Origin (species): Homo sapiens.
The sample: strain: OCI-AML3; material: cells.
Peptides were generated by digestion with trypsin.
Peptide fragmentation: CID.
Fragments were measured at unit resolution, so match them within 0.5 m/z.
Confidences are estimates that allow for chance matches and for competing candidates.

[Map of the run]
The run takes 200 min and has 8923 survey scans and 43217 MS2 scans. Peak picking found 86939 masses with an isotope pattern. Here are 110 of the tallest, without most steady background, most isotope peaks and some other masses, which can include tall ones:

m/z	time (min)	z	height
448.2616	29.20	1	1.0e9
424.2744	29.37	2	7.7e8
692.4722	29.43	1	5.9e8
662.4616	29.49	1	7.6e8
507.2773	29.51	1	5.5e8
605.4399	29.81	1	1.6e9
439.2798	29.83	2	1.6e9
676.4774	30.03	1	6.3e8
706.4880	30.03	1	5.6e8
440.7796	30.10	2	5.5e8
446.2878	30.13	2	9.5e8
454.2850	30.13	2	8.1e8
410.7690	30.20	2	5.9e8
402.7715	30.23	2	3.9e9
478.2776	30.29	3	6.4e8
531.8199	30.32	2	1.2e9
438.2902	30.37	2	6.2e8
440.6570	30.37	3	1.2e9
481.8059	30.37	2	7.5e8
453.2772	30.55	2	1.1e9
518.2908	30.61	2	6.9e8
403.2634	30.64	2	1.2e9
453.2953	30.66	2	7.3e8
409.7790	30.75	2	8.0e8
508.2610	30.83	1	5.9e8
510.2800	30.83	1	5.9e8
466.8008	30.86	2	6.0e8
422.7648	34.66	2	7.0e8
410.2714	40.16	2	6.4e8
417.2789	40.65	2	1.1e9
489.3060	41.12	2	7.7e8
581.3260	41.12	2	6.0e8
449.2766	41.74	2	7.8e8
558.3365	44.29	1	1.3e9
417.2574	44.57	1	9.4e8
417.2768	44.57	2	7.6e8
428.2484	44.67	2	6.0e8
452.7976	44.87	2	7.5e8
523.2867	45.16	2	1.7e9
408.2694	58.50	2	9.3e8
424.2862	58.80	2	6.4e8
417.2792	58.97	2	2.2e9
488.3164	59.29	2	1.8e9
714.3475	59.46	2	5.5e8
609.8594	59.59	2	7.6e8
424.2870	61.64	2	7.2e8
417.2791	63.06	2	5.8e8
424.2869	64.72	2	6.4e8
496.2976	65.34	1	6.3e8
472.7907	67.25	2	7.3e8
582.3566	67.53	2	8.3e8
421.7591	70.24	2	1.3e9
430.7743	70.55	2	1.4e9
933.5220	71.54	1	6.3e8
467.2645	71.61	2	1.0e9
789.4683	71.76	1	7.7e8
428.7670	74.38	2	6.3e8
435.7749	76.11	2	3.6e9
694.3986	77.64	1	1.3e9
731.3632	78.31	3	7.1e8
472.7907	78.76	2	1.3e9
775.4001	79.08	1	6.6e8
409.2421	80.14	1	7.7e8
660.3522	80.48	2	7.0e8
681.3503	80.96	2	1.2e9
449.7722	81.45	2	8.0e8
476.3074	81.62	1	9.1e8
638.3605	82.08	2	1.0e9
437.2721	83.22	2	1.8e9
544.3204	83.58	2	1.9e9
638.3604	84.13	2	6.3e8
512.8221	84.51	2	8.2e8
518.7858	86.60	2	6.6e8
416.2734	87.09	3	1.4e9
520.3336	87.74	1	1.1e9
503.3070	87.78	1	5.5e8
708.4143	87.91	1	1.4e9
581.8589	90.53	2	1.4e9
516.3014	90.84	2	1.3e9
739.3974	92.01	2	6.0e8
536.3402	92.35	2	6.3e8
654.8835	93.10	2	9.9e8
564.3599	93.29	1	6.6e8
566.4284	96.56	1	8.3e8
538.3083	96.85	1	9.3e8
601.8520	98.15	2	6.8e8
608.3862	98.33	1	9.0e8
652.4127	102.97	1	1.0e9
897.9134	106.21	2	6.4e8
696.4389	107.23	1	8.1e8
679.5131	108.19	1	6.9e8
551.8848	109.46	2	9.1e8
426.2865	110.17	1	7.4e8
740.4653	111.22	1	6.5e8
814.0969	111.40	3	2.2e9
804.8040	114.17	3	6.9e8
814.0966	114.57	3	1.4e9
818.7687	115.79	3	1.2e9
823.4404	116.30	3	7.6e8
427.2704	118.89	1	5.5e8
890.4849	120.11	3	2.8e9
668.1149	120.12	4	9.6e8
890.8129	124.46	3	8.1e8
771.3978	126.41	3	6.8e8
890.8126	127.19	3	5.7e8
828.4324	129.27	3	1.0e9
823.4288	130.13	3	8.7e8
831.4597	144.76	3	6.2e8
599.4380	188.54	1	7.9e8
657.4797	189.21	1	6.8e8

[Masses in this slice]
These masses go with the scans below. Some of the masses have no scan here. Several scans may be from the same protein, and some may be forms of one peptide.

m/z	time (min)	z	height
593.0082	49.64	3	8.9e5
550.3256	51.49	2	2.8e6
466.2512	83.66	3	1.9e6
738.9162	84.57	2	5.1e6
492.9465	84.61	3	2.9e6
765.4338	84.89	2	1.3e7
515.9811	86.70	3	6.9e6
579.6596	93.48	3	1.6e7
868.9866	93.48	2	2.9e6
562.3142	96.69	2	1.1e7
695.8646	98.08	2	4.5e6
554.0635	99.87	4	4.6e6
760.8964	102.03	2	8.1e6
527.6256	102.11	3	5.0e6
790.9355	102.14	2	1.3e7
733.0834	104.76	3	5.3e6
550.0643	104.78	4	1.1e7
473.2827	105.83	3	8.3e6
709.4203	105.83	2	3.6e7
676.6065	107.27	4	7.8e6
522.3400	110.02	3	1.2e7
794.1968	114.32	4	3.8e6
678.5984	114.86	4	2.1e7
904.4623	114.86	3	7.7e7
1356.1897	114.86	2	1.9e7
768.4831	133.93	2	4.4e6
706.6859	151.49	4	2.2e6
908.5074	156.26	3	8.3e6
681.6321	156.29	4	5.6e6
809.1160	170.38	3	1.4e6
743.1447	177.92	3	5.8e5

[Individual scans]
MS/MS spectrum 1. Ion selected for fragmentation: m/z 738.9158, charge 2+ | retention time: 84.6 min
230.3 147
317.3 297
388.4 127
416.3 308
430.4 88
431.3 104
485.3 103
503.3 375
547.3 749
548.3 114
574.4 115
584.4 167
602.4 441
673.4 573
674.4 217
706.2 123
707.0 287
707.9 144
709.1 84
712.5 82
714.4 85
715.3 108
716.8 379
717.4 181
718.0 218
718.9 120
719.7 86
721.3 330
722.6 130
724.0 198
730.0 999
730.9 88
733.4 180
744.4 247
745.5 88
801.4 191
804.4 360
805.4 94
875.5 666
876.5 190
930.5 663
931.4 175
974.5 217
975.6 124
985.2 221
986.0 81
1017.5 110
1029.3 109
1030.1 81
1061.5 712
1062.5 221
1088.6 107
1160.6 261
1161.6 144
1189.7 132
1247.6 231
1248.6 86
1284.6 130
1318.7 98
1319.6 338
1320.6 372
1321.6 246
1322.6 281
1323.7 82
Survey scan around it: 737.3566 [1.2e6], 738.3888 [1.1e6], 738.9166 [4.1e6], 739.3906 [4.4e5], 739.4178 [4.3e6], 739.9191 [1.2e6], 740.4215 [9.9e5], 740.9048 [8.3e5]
Proposed sequence: (tmt)-SVSVAAGESATLR
Match probability: 99%
Source protein: Signal-regulatory protein beta-1 (SIRPB1, O00241)
What each peak is: precursor-H2O++ = 730.0; y5+ = 547.3; y11+ = 1061.5; y9+ = 875.5; b8+ = 930.5; b5+ = 673.4; b4+ = 602.4; b3+ = 503.3; y8+ = 804.4; b2+ = 416.3; b1+ = 317.3; y12+ = 1160.6; b6+ = 744.4; y11+ M+1 = 1062.5; b5+ M+1 = 674.4; y10+ = 974.5; b7+ = 801.4; y9+ M+1 = 876.5; y7+ = 733.4; b8+ M+1 = 931.4; b4-H2O+ = 584.4; y12+ M+1 = 1161.6; b11+ = 1189.7; a2+ = 388.4; y10+ M+1 = 975.6; a4+ = 574.4; y5+ M+1 = 548.3; b9+ = 1017.5; b10+ = 1088.6; b3-H2O+ = 485.3; y8+ M+1 = 805.4; b6+ M+1 = 745.5

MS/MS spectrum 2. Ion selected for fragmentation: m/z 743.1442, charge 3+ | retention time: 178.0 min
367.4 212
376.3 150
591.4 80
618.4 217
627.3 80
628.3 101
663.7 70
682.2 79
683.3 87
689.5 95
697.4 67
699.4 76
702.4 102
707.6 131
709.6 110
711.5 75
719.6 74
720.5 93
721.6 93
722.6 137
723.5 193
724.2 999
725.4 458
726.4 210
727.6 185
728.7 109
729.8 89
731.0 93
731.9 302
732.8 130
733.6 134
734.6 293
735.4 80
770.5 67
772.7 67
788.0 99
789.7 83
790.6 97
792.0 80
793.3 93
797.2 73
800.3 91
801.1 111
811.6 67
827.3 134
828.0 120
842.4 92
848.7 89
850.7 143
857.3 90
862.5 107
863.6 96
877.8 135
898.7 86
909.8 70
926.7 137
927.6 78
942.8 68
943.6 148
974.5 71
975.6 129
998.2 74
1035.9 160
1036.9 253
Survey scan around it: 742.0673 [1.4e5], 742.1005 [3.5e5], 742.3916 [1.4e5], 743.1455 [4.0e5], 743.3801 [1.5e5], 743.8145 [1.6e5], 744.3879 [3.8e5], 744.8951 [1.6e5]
Proposed sequence: (tmt)-LWVGQLLQLVDK(tmt)K(tmt)
Match probability: 90%
Source protein: [F-actin]-monooxygenase MICAL1 (MICAL1, Q8TDZ2)
What each peak is: y2++ = 367.4; y1+ = 376.3; b6+ or b12++ = 926.7; y2+ = 733.6; b3+ = 628.3; y3+ = 848.7

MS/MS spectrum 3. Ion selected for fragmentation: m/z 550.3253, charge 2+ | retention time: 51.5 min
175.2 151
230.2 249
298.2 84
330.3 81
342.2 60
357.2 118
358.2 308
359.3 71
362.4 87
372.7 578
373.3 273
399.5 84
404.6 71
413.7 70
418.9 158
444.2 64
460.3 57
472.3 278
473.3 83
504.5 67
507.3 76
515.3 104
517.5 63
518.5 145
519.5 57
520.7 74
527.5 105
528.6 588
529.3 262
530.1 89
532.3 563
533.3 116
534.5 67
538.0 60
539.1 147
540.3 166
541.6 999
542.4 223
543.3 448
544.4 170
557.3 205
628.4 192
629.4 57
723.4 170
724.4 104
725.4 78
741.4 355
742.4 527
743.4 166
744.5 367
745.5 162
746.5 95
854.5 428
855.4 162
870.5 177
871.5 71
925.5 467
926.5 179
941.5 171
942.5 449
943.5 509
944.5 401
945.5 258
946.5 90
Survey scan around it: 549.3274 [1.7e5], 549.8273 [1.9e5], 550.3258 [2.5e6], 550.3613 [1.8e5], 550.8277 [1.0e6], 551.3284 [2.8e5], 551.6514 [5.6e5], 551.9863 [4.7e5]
Proposed sequence: (tmt)-QNAPTLAR
Match probability: 99%
Source protein: COMM domain-containing protein 7 (COMMD7, Q86VX2)
What each peak is: precursor-H2O++ = 541.6; y7+ = 742.4; b7+ = 925.5; b3+ = 543.3; b6+ = 854.5; b5+ = 741.4; b1+ = 358.2; b2+ = 472.3; y5+ = 557.3; y6+ = 628.4; b7+ M+1 = 926.5; b5-H2O+ = 723.4; b3+ M+1 = 544.4; y7+ M+1 = 743.4; b6+ M+1 = 855.4; y1+ = 175.2; a3+ = 515.3; b2+ M+1 = 473.3; a1+ = 330.3; a2+ = 444.2; y3-NH3+ = 342.2; y4+ = 460.3; y6+ M+1 = 629.4

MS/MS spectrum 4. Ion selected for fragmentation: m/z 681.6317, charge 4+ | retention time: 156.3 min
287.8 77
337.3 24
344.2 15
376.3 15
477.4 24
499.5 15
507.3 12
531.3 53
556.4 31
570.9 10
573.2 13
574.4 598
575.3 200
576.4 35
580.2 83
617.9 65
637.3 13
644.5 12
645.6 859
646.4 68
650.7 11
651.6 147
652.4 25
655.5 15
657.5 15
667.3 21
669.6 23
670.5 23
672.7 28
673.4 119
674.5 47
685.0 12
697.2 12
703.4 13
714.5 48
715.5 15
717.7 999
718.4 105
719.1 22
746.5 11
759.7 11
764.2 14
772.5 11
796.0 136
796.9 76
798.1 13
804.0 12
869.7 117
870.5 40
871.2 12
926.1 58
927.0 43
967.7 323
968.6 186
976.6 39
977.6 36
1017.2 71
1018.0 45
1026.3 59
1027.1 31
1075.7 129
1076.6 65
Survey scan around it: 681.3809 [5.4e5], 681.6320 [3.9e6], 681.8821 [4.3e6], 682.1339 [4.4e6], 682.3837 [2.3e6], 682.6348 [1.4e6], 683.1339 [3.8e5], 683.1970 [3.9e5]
Proposed sequence: (tmt)-IAIDHNQMFQYFITVVPTK(tmt)
Match probability: 99%
Source protein: Endoplasmic reticulum-Golgi intermediate compartment protein 2 (ERGIC2, Q96RQ1)
What each peak is: y3+ = 574.4; b14-H2O++ = 967.7; y3+ M+1 = 575.3; b11++ = 796.0; b16++ = 1075.7; y4+ = 673.4; b12++ = 869.7; y3++ = 287.8; b15++ = 1026.3; b13++ = 926.1; b10++ = 714.5; y4+ M+1 = 674.5; b14++ = 976.6; y3-H2O+ = 556.4; y2+ = 477.4; y4++ = 337.3

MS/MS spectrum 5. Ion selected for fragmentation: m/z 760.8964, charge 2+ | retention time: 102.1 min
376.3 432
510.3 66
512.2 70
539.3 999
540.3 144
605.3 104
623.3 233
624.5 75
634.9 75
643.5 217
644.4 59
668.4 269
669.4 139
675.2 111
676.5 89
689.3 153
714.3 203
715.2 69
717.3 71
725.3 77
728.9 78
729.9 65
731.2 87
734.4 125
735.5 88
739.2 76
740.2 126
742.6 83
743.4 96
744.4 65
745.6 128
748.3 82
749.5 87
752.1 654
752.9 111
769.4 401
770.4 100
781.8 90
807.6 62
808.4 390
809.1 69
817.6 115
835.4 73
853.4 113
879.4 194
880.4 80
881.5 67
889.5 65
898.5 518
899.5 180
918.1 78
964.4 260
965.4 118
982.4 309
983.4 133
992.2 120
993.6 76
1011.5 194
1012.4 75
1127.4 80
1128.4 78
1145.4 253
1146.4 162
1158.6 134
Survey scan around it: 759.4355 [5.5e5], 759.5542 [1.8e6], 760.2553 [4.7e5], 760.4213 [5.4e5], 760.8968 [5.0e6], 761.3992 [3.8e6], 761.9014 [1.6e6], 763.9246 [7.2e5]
Proposed sequence: FSQFLETEYK(tmt)
Match probability: 99%
Source protein: Glycogen phosphorylase, liver form (PYGL, P06737)
What each peak is: y2+ = 539.3; precursor-H2O++ = 752.1; y5+ = 898.5; y1+ = 376.3; y4+ = 769.4; b8+ = 982.4; y3+ = 668.4; b8-H2O+ = 964.4; b9+ = 1145.4; b5+ = 623.3; y6+ = 1011.5; y5+ M+1 = 899.5; b9+ M+1 = 1146.4; y2+ M+1 = 540.3; y3+ M+1 = 669.4; y7+ = 1158.6; b8+ M+1 = 983.4; b7+ = 853.4; b5-H2O+ = 605.3; y4+ M+1 = 770.4; b9-H2O+ = 1127.4; y6-H2O+ = 993.6; y6+ M+1 = 1012.4; b5+ M+1 = 624.5; y8-H2O++ = 634.9; b7-H2O+ = 835.4; b4+ = 510.3

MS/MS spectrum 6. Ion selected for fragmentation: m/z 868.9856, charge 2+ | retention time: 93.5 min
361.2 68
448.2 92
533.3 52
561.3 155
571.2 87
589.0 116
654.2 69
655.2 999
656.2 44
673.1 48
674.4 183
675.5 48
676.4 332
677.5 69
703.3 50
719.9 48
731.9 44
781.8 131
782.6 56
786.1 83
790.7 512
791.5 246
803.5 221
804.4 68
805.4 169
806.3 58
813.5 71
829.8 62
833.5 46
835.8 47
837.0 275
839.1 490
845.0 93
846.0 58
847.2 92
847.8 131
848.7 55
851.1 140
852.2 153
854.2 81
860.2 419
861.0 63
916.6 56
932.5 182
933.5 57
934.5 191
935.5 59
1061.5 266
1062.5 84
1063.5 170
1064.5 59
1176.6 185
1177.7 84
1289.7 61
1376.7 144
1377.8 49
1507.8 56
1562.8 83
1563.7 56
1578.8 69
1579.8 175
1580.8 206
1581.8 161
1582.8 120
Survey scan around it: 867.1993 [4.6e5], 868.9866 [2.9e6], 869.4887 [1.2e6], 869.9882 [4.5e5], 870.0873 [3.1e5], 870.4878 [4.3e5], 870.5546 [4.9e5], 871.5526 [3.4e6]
Proposed sequence: (tmt)-MSLIEEEGSK(tmt)R
Match probability: 99%
Source protein: Glycogen phosphorylase, liver form (PYGL, P06737)
What each peak is: precursor-H2O++ = 860.2; y4+ = 676.4; b7+ = 1061.5; b5+ = 803.5; y6+ = 934.5; y8+ = 1176.6; b4+ = 674.4; b6+ = 932.5; y7+ = 1063.5; y5+ = 805.4; b3+ = 561.3; y10+ = 1376.7; y8++ = 589.0; b2+ = 448.2; b7+ M+1 = 1062.5; y8+ M+1 = 1177.7; b10+ = 1562.8; y4+ M+1 = 677.5; b1+ = 361.2; b5+ M+1 = 804.4; y9+ = 1289.7; y7+ M+1 = 1064.5; y6+ M+1 = 935.5; y5+ M+1 = 806.3; b6+ M+1 = 933.5; y6-H2O+ = 916.6; b10+ M+1 = 1563.7; a3+ = 533.3; y10+ M+1 = 1377.8; b4+ M+1 = 675.5

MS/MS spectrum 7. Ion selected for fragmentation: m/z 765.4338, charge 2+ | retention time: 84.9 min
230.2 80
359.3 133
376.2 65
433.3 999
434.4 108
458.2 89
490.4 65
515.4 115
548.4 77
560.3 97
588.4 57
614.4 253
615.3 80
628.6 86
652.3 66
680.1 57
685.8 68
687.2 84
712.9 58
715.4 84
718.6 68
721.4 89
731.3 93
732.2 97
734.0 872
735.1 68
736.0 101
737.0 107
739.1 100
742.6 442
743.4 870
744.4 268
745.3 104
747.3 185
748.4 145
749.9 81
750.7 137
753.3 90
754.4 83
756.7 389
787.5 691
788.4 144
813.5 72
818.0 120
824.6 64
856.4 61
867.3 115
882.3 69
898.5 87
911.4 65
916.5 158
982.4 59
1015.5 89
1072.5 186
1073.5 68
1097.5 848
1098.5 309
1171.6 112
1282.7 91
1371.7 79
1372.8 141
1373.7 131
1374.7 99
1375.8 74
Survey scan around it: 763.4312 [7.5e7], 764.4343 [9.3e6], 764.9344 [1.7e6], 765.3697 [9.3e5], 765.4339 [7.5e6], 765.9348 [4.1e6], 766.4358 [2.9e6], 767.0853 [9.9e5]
Proposed sequence: unidentified

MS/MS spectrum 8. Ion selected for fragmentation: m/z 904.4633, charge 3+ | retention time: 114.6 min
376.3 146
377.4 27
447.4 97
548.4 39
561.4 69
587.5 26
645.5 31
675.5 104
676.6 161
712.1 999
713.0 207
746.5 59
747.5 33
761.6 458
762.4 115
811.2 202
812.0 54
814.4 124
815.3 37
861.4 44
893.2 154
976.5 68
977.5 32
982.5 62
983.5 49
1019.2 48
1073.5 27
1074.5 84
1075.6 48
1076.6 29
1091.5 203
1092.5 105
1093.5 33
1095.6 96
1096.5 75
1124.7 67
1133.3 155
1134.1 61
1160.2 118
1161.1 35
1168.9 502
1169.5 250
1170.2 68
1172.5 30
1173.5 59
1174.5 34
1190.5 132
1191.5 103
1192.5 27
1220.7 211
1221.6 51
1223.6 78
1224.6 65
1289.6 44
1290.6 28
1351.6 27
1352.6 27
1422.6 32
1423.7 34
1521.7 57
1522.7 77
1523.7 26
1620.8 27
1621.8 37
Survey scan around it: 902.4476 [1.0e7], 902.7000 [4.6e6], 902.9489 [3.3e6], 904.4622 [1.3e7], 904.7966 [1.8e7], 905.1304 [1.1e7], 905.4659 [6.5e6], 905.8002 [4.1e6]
Proposed sequence: (tmt)-QFYDQALQQAVVDDDANNAK(tmt)
Match probability: 99%
Source protein: CD81 antigen (CD81, P60033)
What each peak is: b10++ = 712.1; b19++ = 1168.9; b11++ = 761.6; y8+ = 1091.5; b12++ = 811.2; b9++ = 676.6; b18++ = 1133.3; y1+ = 376.3; y9+ = 1190.5; y8+ M+1 = 1092.5; y4+ = 675.5; y9+ M+1 = 1191.5; y2+ = 447.4; b7+ = 1095.6; y8-NH3+ = 1074.5; b8+ = 1223.6; b7+ M+1 = 1096.5; y3+ = 561.4; y7+ = 976.5; b8+ M+1 = 1224.6; b6+ = 982.5; y9-NH3+ = 1173.5; y5+ = 746.5; b11+ = 1521.7; y8-NH3+ M+1 = 1075.6; b16++ = 1019.2; y6+ = 861.4; y10+ = 1289.6; y9-NH3+ M+1 = 1174.5; b10+ M+1 = 1423.7; y5+ M+1 = 747.5; b10+ = 1422.6; y7+ M+1 = 977.5; y10++ = 645.5; y9-H2O+ = 1172.5; y10+ M+1 = 1290.6; b12+ = 1620.8; b9+ = 1351.6; b9+ M+1 = 1352.6; y1+ M+1 = 377.4; y8-H2O+ = 1073.5

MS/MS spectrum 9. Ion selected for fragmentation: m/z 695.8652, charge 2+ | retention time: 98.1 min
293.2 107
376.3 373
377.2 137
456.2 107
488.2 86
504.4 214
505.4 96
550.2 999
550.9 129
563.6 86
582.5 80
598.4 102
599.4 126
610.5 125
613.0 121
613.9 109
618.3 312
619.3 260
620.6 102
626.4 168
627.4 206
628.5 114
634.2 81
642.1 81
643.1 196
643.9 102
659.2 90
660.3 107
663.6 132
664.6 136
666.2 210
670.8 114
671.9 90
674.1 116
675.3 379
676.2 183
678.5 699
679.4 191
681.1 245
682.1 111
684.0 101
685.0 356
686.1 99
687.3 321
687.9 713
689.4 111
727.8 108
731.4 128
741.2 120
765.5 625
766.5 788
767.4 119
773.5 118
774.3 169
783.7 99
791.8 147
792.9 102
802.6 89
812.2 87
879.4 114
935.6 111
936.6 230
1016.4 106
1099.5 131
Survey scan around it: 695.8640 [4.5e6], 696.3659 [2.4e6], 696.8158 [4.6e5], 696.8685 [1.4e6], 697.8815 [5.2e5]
Proposed sequence: YEYGIFNQK(tmt)
Match probability: 99%
Source protein: Glycogen phosphorylase, liver form (PYGL, P06737)
What each peak is: y7++ = 550.2; y4+ = 765.5; y1+ = 376.3; precursor-H2O++ = 687.3; y3+ = 618.3; y2+ = 504.4; b5+ = 626.4; y1+ M+1 = 377.2; b6+ = 773.5; y6+ = 935.6; b2+ = 293.2; b3+ = 456.2; a5+ = 598.4; y2+ M+1 = 505.4

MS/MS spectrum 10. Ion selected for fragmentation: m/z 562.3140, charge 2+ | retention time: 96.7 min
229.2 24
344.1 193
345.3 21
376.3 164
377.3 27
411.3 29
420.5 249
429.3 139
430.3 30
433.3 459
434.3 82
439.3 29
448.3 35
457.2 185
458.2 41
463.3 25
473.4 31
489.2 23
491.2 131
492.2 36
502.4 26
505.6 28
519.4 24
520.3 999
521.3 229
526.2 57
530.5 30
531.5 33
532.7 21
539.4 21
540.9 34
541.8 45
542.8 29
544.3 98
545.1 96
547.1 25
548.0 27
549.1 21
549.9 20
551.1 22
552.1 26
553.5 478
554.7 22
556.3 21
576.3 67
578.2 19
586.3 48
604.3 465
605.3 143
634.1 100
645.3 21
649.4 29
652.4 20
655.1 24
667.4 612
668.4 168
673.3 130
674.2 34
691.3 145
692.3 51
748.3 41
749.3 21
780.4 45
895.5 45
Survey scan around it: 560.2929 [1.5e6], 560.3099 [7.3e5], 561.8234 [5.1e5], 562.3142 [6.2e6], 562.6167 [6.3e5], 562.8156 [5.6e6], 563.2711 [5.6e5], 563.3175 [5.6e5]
Proposed sequence: IDDLFSGK(tmt)
Match probability: 99%
Source protein: CD81 antigen (CD81, P60033)
What each peak is: y3+ = 520.3; y4+ = 667.4; precursor-H2O++ = 553.5; b5+ = 604.3; y2+ = 433.3; y3+ M+1 = 521.3; b3+ = 344.1; b4+ = 457.2; y4+ M+1 = 668.4; y1+ = 376.3; b6+ = 691.3; b5+ M+1 = 605.3; a4+ = 429.3; b6-H2O+ = 673.3; y2+ M+1 = 434.3; a5+ = 576.3; b6+ M+1 = 692.3; b5-H2O+ = 586.3; y6+ = 895.5; y5+ = 780.4; b4+ M+1 = 458.2; b7+ = 748.3; b6-H2O+ M+1 = 674.2; y4-H2O+ = 649.4; b4-H2O+ = 439.3; y1+ M+1 = 377.3; y3-H2O+ = 502.4; b2+ = 229.2; b7+ M+1 = 749.3

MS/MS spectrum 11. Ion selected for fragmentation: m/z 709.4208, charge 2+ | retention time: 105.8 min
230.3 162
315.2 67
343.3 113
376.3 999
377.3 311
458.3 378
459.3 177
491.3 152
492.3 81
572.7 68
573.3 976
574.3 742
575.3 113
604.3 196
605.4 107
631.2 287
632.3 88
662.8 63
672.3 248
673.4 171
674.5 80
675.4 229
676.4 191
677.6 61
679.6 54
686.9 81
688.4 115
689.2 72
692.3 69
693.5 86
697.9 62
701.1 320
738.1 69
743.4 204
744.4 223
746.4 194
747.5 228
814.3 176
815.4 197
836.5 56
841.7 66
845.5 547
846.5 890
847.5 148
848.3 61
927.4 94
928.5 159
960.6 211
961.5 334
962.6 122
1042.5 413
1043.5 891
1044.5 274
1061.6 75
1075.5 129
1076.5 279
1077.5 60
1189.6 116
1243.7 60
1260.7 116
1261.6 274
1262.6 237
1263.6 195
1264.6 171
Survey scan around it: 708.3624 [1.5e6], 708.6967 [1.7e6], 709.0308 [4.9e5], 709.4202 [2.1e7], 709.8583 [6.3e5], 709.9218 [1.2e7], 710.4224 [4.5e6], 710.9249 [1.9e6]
Proposed sequence: (tmt)-IDDVAALDK(tmt)
Match probability: 99%
Source protein: Glycogen phosphorylase, liver form (PYGL, P06737)
What each peak is: y1+ = 376.3; b3+ = 573.3; y6+ = 845.5; b8+ = 1042.5; b2+ = 458.3; y1+ M+1 = 377.3; b4+ = 672.3; y4+ = 675.4; y7+ = 960.6; b5+ = 743.4; y3+ = 604.3; y5+ = 746.4; b6+ = 814.3; y2+ = 491.3; y8+ = 1075.5; b1+ = 343.3; b7+ = 927.4; a1+ = 315.2

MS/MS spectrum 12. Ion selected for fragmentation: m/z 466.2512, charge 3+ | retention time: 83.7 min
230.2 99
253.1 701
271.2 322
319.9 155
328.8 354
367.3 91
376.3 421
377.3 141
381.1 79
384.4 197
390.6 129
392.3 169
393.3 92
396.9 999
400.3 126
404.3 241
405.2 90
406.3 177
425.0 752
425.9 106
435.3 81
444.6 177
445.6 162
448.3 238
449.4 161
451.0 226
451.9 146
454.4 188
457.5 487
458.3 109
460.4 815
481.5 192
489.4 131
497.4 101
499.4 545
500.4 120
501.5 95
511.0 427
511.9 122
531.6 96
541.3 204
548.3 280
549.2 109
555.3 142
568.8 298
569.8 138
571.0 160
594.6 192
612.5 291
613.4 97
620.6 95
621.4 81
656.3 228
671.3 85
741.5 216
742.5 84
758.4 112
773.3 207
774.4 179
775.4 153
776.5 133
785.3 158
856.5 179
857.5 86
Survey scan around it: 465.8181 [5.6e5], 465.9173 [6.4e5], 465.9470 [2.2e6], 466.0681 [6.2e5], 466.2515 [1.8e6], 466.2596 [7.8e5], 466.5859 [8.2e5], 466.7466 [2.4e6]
Proposed sequence: (tmt)-LGVIEDHS(fo)NR
Match probability: 85%
Source protein: Endoplasmin (HSP90B1, P14625) (or a close relative)
What each peak is: precursor-H2O+++ = 460.4; b3+ or y8++ = 499.4; y5++ = 328.8; y2-H2O+ or y4++ = 271.2; b4+ = 612.5; y3+ = 404.3; y5+ = 656.3; b5+ = 741.5; y4+ = 541.3; b6+ = 856.5; y6+ = 785.3; b2+ = 400.3; b7++ = 497.4; b4+ M+1 = 613.4; y3+ M+1 = 405.2; b6+ M+1 = 857.5; b5+ M+1 = 742.5

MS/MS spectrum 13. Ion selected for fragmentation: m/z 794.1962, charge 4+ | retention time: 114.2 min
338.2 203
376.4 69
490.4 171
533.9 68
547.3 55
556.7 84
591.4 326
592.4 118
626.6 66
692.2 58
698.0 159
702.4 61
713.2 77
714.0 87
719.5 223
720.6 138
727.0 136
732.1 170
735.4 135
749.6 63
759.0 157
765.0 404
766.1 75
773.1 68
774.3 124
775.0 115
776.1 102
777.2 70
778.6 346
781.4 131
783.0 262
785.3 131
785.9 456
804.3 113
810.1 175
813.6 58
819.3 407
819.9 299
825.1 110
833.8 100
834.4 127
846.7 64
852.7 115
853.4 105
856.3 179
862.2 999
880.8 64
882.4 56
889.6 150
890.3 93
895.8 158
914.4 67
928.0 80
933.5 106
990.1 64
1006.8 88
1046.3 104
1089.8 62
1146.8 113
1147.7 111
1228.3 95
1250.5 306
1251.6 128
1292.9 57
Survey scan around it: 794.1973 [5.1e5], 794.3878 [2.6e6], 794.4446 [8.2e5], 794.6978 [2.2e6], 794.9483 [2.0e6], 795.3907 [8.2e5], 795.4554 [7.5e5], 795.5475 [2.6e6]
Proposed sequence: (tmt)-VFQS(fo)LPHENK(tmt)PLTLSNYQTNK(tmt)
Match probability: 45%
Next best: (tmt)-VFQSLPHENK(tmt)PLT(fo)LSNYQTNK(tmt), 20%; (tmt)-VFQSLPHENK(tmt)PLTLS(fo)NYQTNK(tmt), 10%
Too few site-determining ions to place the modification firmly.
Source protein: Cystatin-B (CSTB, P04080), if the peptide is right
What each peak is (best match): b18+++ = 862.2; b17+++ or y17+++ = 819.3; b16+++ = 765.0; y3+ = 591.4; y4+ or b4+ = 719.5; y2+ = 490.4; b19+++ = 895.8; b15+++ = 727.0; b10++ = 834.4; y3+ M+1 = 592.4; b16++ = 1146.8; b10-H2O++ = 825.1; y12++ or b20+++ = 933.5; b14++ = 1046.3; y17++ or b17++ = 1228.3; y1+ = 376.4; b7++ = 533.9; b12+++ = 626.6; b15++ = 1089.8

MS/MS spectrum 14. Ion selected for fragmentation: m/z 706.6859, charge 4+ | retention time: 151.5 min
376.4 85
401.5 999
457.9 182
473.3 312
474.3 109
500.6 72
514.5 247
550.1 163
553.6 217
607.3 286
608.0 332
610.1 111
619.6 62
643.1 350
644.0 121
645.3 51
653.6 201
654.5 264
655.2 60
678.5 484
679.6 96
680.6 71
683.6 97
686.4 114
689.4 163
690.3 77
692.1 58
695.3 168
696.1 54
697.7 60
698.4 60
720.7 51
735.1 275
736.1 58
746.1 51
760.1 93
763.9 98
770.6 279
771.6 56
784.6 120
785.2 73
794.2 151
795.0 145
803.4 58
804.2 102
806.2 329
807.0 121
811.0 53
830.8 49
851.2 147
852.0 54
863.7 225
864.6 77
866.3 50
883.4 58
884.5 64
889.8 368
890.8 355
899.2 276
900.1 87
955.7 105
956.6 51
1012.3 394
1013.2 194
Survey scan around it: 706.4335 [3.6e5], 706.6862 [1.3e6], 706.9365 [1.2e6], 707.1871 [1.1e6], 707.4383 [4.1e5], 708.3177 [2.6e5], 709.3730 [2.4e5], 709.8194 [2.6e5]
Proposed sequence: (tmt)-K(tmt)VDIIADAAYSIFQK(tmt)PK(tmt)
Match probability: 99%
Source protein: Hydroxysteroid dehydrogenase-like protein 2 (HSDL2, Q6YN16)
What each peak is: b3++ = 401.5; b9++ = 678.5; y14++ = 1012.3; b8++ = 643.1; y10++ = 806.2; y2+ = 473.3; b7++ = 607.3; y9++ = 770.6; y12++ = 899.2; y8++ = 735.1; b5++ = 514.5; y11++ = 863.7; y5++ = 553.6; y7++ = 653.6; b4++ = 457.9; b6++ = 550.1; b12-H2O++ = 851.2; b3-NH3+ or b15+++ = 784.6; b2+ = 686.4; y6++ = 610.1; y2+ M+1 = 474.3; y13++ = 955.7; b10++ = 760.1; y1+ = 376.4; b11++ = 803.4

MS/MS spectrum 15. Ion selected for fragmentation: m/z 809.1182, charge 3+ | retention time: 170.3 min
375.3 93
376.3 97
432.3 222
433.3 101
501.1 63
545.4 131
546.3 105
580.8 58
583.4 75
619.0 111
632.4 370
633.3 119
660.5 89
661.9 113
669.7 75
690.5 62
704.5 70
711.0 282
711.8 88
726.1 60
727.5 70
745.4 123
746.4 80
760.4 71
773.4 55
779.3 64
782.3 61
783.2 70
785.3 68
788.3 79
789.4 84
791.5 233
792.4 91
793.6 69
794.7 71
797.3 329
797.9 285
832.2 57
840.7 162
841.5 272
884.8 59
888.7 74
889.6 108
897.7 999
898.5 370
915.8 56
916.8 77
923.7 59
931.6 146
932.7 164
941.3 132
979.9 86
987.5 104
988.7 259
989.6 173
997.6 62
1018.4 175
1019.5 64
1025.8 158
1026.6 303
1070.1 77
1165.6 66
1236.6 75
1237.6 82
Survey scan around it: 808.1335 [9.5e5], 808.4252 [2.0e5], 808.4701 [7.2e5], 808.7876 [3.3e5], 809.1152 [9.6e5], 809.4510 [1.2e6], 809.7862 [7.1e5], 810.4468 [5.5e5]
Proposed sequence: (tmt)-FLAQLSEFATTNQISLGSLR
Match probability: 99%
Source protein: COMM domain-containing protein 7 (COMMD7, Q86VX2)
What each peak is: b14++ = 897.7; y6+ = 632.4; b11-H2O++ = 711.0; b16-H2O++ = 988.7; y4+ = 432.3; b15++ = 941.3; y5+ = 545.4; y7+ = 745.4; y6+ M+1 = 633.3; b9++ = 619.0; b6+ = 889.6; y9+ = 987.5; y3+ = 375.3; b10-H2O++ = 660.5; b9+ = 1236.6; y13++ = 704.5; y7-H2O+ = 727.5; b8+ = 1165.6; b16++ = 997.6

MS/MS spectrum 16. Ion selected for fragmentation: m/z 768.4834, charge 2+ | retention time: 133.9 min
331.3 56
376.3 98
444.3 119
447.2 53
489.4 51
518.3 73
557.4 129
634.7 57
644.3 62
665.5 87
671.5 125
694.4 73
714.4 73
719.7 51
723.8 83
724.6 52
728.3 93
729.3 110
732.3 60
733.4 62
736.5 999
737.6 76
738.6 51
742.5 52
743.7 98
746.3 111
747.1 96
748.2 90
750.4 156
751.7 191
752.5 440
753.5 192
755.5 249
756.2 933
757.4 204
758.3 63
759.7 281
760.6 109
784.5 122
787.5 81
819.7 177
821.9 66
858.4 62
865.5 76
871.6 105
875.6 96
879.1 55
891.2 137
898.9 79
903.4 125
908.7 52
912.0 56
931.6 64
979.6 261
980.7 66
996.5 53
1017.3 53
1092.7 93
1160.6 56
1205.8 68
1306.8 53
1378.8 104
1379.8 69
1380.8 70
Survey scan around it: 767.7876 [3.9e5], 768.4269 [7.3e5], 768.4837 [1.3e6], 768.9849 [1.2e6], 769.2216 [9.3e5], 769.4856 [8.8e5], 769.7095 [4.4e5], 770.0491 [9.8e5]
Proposed sequence: (tmt)-TLINLSFAAK(tmt)
Match probability: 99%
Source protein: 7-dehydrocholesterol reductase (DHCR7, Q9UBM7)
What each peak is: y5+ = 752.5; precursor-H2O++ = 759.7; y7+ = 979.6; y5+ M+1 = 753.5; b3+ = 557.4; b4+ = 671.5; b5+ = 784.5; b2+ = 444.3; b6+ = 871.6; y1+ = 376.3; y8+ = 1092.7; y4+ = 665.5; y6+ = 865.5; y3+ = 518.3; y9+ = 1205.8; y7+ M+1 = 980.7; b1+ = 331.3; b9+ = 1160.6; y2+ = 447.2

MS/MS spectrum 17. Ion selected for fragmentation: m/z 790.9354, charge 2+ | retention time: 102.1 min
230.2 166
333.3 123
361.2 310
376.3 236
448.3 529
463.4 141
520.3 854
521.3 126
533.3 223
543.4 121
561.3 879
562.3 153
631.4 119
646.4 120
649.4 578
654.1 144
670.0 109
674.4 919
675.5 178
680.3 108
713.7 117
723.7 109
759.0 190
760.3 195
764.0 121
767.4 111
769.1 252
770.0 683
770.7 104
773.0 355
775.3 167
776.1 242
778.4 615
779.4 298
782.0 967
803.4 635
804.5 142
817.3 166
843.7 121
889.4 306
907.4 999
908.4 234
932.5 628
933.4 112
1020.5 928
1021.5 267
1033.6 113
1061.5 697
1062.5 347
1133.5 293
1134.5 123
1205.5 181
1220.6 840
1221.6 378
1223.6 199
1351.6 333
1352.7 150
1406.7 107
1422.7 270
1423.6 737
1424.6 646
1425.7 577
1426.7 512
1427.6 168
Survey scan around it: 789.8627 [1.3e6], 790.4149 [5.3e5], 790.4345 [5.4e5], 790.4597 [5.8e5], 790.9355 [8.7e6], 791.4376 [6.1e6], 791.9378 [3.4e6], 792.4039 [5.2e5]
Relative to scan 6, the neutral mass is about 156.10 Da lighter. The peaks in common include that scan's b1+, b2+, b3+, b4+, b5+, b6+ and b7+. Shifted by that mass: that scan's y4+ to 520.3 (y3+ here), y5+ to 649.4 (y4+ here), y6+ to 778.4 (y5+ here), y7+ to 907.4 (y6+ here), y8+ to 1020.5 (y7+ here).
Proposed sequence: (tmt)-MSLIEEEGSK(tmt)
Match probability: 99%
Source protein: Glycogen phosphorylase, liver form (PYGL, P06737)
What each peak is: y6+ = 907.4; precursor-H2O++ = 782.0; y7+ = 1020.5; b4+ = 674.4; b3+ = 561.3; y3+ = 520.3; y9+ = 1220.6; b7+ = 1061.5; b5+ = 803.4; b6+ = 932.5; y5+ = 778.4; y4+ = 649.4; b2+ = 448.3; y9+ M+1 = 1221.6; b7+ M+1 = 1062.5; b1+ = 361.2; y5+ M+1 = 779.4; y8+ = 1133.5; y7+ M+1 = 1021.5; y1+ = 376.3; y6+ M+1 = 908.4; a3+ = 533.3; b9+ = 1205.5; b4+ M+1 = 675.5; b3+ M+1 = 562.3; b5+ M+1 = 804.5; y2+ = 463.4; y3+ M+1 = 521.3; a1+ = 333.3; y8+ M+1 = 1134.5; b3-H2O+ = 543.4; a4+ = 646.4; y4-H2O+ = 631.4; b6+ M+1 = 933.4

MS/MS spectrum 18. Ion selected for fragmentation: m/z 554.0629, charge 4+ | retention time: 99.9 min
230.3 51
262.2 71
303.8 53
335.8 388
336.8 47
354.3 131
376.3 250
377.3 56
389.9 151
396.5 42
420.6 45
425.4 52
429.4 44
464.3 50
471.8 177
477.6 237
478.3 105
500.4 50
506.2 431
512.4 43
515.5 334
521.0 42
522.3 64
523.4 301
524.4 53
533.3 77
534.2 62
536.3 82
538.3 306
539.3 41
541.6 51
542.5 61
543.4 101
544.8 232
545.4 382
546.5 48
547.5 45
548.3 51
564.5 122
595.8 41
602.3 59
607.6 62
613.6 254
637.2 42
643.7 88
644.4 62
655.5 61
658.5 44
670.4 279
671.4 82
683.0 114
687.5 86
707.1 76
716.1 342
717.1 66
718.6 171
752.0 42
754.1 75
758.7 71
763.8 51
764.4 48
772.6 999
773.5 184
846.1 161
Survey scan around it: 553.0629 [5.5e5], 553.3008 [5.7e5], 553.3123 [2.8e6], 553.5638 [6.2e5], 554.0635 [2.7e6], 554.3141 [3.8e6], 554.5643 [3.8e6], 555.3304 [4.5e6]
Proposed sequence: (tmt)-IINHAAGSHGVSGIFM(ox)K(tmt)
Match probability: 99%
Source protein: Endoplasmic reticulum-Golgi intermediate compartment protein 2 (ERGIC2, Q96RQ1)
What each peak is: b14++ = 772.6; y3++ = 335.8; b13++ = 716.1; b14+++ = 515.5; y2+ = 523.4; y3+ = 670.4; b16+++ = 613.6; y1+ = 376.3; b13+++ = 477.6; y12++ = 718.6; b15++ = 846.1; b5++ = 389.9; b4++ = 354.3; b15+++ = 564.5; y11++ = 683.0; b11++ = 643.7; b12++ = 687.5; y3+ M+1 = 671.4; y13++ = 754.1; y1+ M+1 = 377.3; y2+ M+1 = 524.4

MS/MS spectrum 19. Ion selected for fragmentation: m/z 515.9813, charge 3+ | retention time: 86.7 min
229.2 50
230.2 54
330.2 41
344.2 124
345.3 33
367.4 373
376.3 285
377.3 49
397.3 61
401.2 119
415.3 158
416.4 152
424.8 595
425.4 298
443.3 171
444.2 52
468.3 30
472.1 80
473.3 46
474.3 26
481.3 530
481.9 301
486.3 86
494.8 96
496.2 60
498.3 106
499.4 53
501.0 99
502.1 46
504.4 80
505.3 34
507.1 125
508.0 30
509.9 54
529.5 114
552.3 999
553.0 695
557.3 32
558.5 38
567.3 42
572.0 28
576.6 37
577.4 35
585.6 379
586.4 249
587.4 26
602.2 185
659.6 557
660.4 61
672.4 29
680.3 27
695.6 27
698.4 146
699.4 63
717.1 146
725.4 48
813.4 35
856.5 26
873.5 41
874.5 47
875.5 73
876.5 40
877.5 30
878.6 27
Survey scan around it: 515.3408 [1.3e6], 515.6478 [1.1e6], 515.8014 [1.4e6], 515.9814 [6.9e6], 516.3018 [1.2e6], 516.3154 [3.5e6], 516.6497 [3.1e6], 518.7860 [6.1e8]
Proposed sequence: IDDVAALDK(tmt)K(tmt)
Match probability: 99%
Source protein: Glycogen phosphorylase, liver form (PYGL, P06737)
What each peak is: y6++ = 552.3; y3++ = 424.8; y8++ = 659.6; y4++ = 481.3; b6+ or b9++ = 585.6; y2++ = 367.4; y1+ = 376.3; y7++ = 602.2; b4+ = 443.3; a4+ = 415.3; b7+ = 698.4; y9++ = 717.1; b3+ = 344.2; b7+ M+1 = 699.4; b4+ M+1 = 444.2; b2+ = 229.2; y1+ M+1 = 377.3; b8+ = 813.4

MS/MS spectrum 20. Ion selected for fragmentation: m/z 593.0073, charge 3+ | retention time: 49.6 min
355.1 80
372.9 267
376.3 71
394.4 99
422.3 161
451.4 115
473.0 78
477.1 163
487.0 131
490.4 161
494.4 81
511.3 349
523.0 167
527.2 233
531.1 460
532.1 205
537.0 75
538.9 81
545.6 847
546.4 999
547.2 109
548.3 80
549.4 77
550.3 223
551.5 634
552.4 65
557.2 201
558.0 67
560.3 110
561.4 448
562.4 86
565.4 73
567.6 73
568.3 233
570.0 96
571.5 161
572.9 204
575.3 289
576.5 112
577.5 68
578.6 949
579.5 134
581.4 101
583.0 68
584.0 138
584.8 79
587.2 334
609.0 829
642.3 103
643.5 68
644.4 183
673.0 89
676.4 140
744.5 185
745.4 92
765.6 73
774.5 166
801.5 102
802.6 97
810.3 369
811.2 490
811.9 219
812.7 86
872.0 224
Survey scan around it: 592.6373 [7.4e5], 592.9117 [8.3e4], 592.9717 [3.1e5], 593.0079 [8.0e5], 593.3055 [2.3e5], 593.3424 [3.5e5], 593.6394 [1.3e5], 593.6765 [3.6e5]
Proposed sequence: (tmt)-AK(tmt)ENAEDAGGK(tmt)
Match probability: 99%
Source protein: [F-actin]-monooxygenase MICAL1 (MICAL1, Q8TDZ2)
What each peak is: b7++ = 609.0; b6++ = 551.5; y4+ = 561.4; precursor-H2O+++ = 587.2; b8++ = 644.4; y3+ = 490.4; y5+ = 676.4; b4++ = 451.4; y9++ = 560.3; b3++ or y6-H2O++ = 394.4; b9++ = 673.0; y4+ M+1 = 562.4; y1+ = 376.3

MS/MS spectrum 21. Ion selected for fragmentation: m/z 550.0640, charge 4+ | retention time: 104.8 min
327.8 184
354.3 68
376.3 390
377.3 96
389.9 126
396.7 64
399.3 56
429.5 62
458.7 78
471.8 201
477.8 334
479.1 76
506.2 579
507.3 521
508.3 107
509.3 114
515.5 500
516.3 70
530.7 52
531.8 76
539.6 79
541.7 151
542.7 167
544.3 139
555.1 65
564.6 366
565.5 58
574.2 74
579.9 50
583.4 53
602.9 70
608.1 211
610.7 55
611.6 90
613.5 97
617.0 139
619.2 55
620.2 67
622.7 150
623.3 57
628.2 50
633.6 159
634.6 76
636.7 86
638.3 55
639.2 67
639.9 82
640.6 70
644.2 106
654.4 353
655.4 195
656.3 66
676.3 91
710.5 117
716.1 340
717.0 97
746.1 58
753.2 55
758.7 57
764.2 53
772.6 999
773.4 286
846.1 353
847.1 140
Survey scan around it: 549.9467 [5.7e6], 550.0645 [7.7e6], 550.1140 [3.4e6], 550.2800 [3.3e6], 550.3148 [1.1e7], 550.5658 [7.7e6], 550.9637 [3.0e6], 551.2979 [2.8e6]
Against scan 18, the neutral mass is about 16.00 Da lighter. The peaks in common include that scan's b11++, b13++, b13+++, b14++, b14+++, b15++, b15+++ and y1+. Shifted by that mass, divided by the ion's charge: that scan's b16+++ to 608.1, y3+ to 654.4, y3++ to 327.8, y12++ to 710.5, y13++ to 746.1.
Proposed sequence: (tmt)-IINHAAGSHGVSGIFMK(tmt)
Match probability: 99%
Source protein: Endoplasmic reticulum-Golgi intermediate compartment protein 2 (ERGIC2, Q96RQ1)
What each peak is: b14++ = 772.6; b14+++ = 515.5; y1+ = 376.3; b15+++ = 564.6; y3+ = 654.4; b15++ = 846.1; b13++ = 716.1; b13+++ = 477.8; b16+++ = 608.1; y3+ M+1 = 655.4; y3++ = 327.8; b5++ = 389.9; y12++ = 710.5; b11++ = 644.2; y1+ M+1 = 377.3; y9++ = 602.9; y13++ = 746.1

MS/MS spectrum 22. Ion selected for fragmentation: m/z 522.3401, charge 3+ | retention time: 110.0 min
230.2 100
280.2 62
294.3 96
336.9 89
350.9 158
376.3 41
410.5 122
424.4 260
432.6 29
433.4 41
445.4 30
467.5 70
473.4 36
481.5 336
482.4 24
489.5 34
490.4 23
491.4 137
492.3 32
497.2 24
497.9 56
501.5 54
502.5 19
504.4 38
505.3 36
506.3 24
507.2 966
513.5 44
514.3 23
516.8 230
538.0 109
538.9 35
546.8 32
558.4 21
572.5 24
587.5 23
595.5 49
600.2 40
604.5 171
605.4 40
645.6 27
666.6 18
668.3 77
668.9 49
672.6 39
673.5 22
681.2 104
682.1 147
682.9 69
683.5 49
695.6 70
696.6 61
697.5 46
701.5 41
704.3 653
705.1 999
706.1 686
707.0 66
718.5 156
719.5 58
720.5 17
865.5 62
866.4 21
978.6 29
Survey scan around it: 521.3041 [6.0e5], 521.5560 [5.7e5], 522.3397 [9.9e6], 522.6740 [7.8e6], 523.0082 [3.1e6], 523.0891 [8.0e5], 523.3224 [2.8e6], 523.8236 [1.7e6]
Proposed sequence: (tmt)-K(tmt)FINDIK(tmt)
Match probability: 95%
Source protein: Chaperone Ric-8B (RIC8B, Q9NVN3)
What each peak is: b4++ = 481.5; b3++ = 424.4; y3+ = 604.5; y4-H2O++ = 350.9; y4+ = 718.5; b1++ = 294.3; y4+ M+1 = 719.5; b6++ = 595.5; y1+ = 376.3; y3+ M+1 = 605.4; y6+ = 978.6

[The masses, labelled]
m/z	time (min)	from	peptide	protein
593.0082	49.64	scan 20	(tmt)-AK(tmt)ENAEDAGGK(tmt)	MICAL1
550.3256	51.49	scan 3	(tmt)-QNAPTLAR	COMMD7
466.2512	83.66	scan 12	(tmt)-LGVIEDHS(fo)NR	HSP90B1 (or a close relative)
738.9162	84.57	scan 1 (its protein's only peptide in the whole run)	(tmt)-SVSVAAGESATLR	SIRPB1 (rests on one peptide)
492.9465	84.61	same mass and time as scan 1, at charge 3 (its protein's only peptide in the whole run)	(tmt)-SVSVAAGESATLR	SIRPB1 (rests on one peptide)
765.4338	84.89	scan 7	not assigned	-
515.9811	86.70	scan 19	IDDVAALDK(tmt)K(tmt)	PYGL
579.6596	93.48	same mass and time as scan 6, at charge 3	(tmt)-MSLIEEEGSK(tmt)R	PYGL
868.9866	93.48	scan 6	(tmt)-MSLIEEEGSK(tmt)R	PYGL
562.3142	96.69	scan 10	IDDLFSGK(tmt)	CD81
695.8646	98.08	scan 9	YEYGIFNQK(tmt)	PYGL
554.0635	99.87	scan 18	(tmt)-IINHAAGSHGVSGIFM(ox)K(tmt)	ERGIC2
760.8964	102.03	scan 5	FSQFLETEYK(tmt)	PYGL
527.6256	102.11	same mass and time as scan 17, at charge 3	(tmt)-MSLIEEEGSK(tmt)	PYGL
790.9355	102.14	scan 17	(tmt)-MSLIEEEGSK(tmt)	PYGL
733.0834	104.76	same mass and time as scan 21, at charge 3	(tmt)-IINHAAGSHGVSGIFMK(tmt)	ERGIC2
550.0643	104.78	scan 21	(tmt)-IINHAAGSHGVSGIFMK(tmt)	ERGIC2
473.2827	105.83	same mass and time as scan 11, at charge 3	(tmt)-IDDVAALDK(tmt)	PYGL
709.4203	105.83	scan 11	(tmt)-IDDVAALDK(tmt)	PYGL
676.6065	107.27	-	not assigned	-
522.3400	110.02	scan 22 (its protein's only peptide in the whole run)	(tmt)-K(tmt)FINDIK(tmt)	RIC8B (rests on one peptide)
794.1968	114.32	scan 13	(tmt)-VFQS(fo)LPHENK(tmt)PLTLSNYQTNK(tmt) (only a guess)	CSTB, if the peptide is right
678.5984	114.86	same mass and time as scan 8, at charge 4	(tmt)-QFYDQALQQAVVDDDANNAK(tmt)	CD81
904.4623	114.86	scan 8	(tmt)-QFYDQALQQAVVDDDANNAK(tmt)	CD81
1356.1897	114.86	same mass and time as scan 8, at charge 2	(tmt)-QFYDQALQQAVVDDDANNAK(tmt)	CD81
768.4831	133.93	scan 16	(tmt)-TLINLSFAAK(tmt)	DHCR7
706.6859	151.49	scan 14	(tmt)-K(tmt)VDIIADAAYSIFQK(tmt)PK(tmt)	HSDL2
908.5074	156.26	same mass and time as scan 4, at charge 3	(tmt)-IAIDHNQMFQYFITVVPTK(tmt)	ERGIC2
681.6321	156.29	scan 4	(tmt)-IAIDHNQMFQYFITVVPTK(tmt)	ERGIC2
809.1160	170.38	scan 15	(tmt)-FLAQLSEFATTNQISLGSLR	COMMD7
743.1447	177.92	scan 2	(tmt)-LWVGQLLQLVDK(tmt)K(tmt)	MICAL1

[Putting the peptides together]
- Scans 2 and 20: 2 peptides of [F-actin]-monooxygenase MICAL1 (MICAL1, Q8TDZ2). These scans cover residues 647-657 and 969-981 of its 1067 residues.
- Scans 3 and 15: 2 peptides of COMM domain-containing protein 7 (COMMD7, Q86VX2). These scans cover residues 50-69 and 115-122 of its 200 residues.
- Scans 4, 18 and 21: 2 peptides of Endoplasmic reticulum-Golgi intermediate compartment protein 2 (ERGIC2, Q96RQ1). These scans cover residues 239-257 and 278-294 of its 377 residues.
- Scans 5, 6, 9, 11, 17 and 19: 6 peptides of Glycogen phosphorylase, liver form (PYGL, P06737). These scans cover residues 162-170, 429-439, 546-555 and 716-725 of its 847 residues.
- Scans 8 and 10: 2 peptides of CD81 antigen (CD81, P60033). These scans cover residues 125-144 and 194-201 of its 236 residues.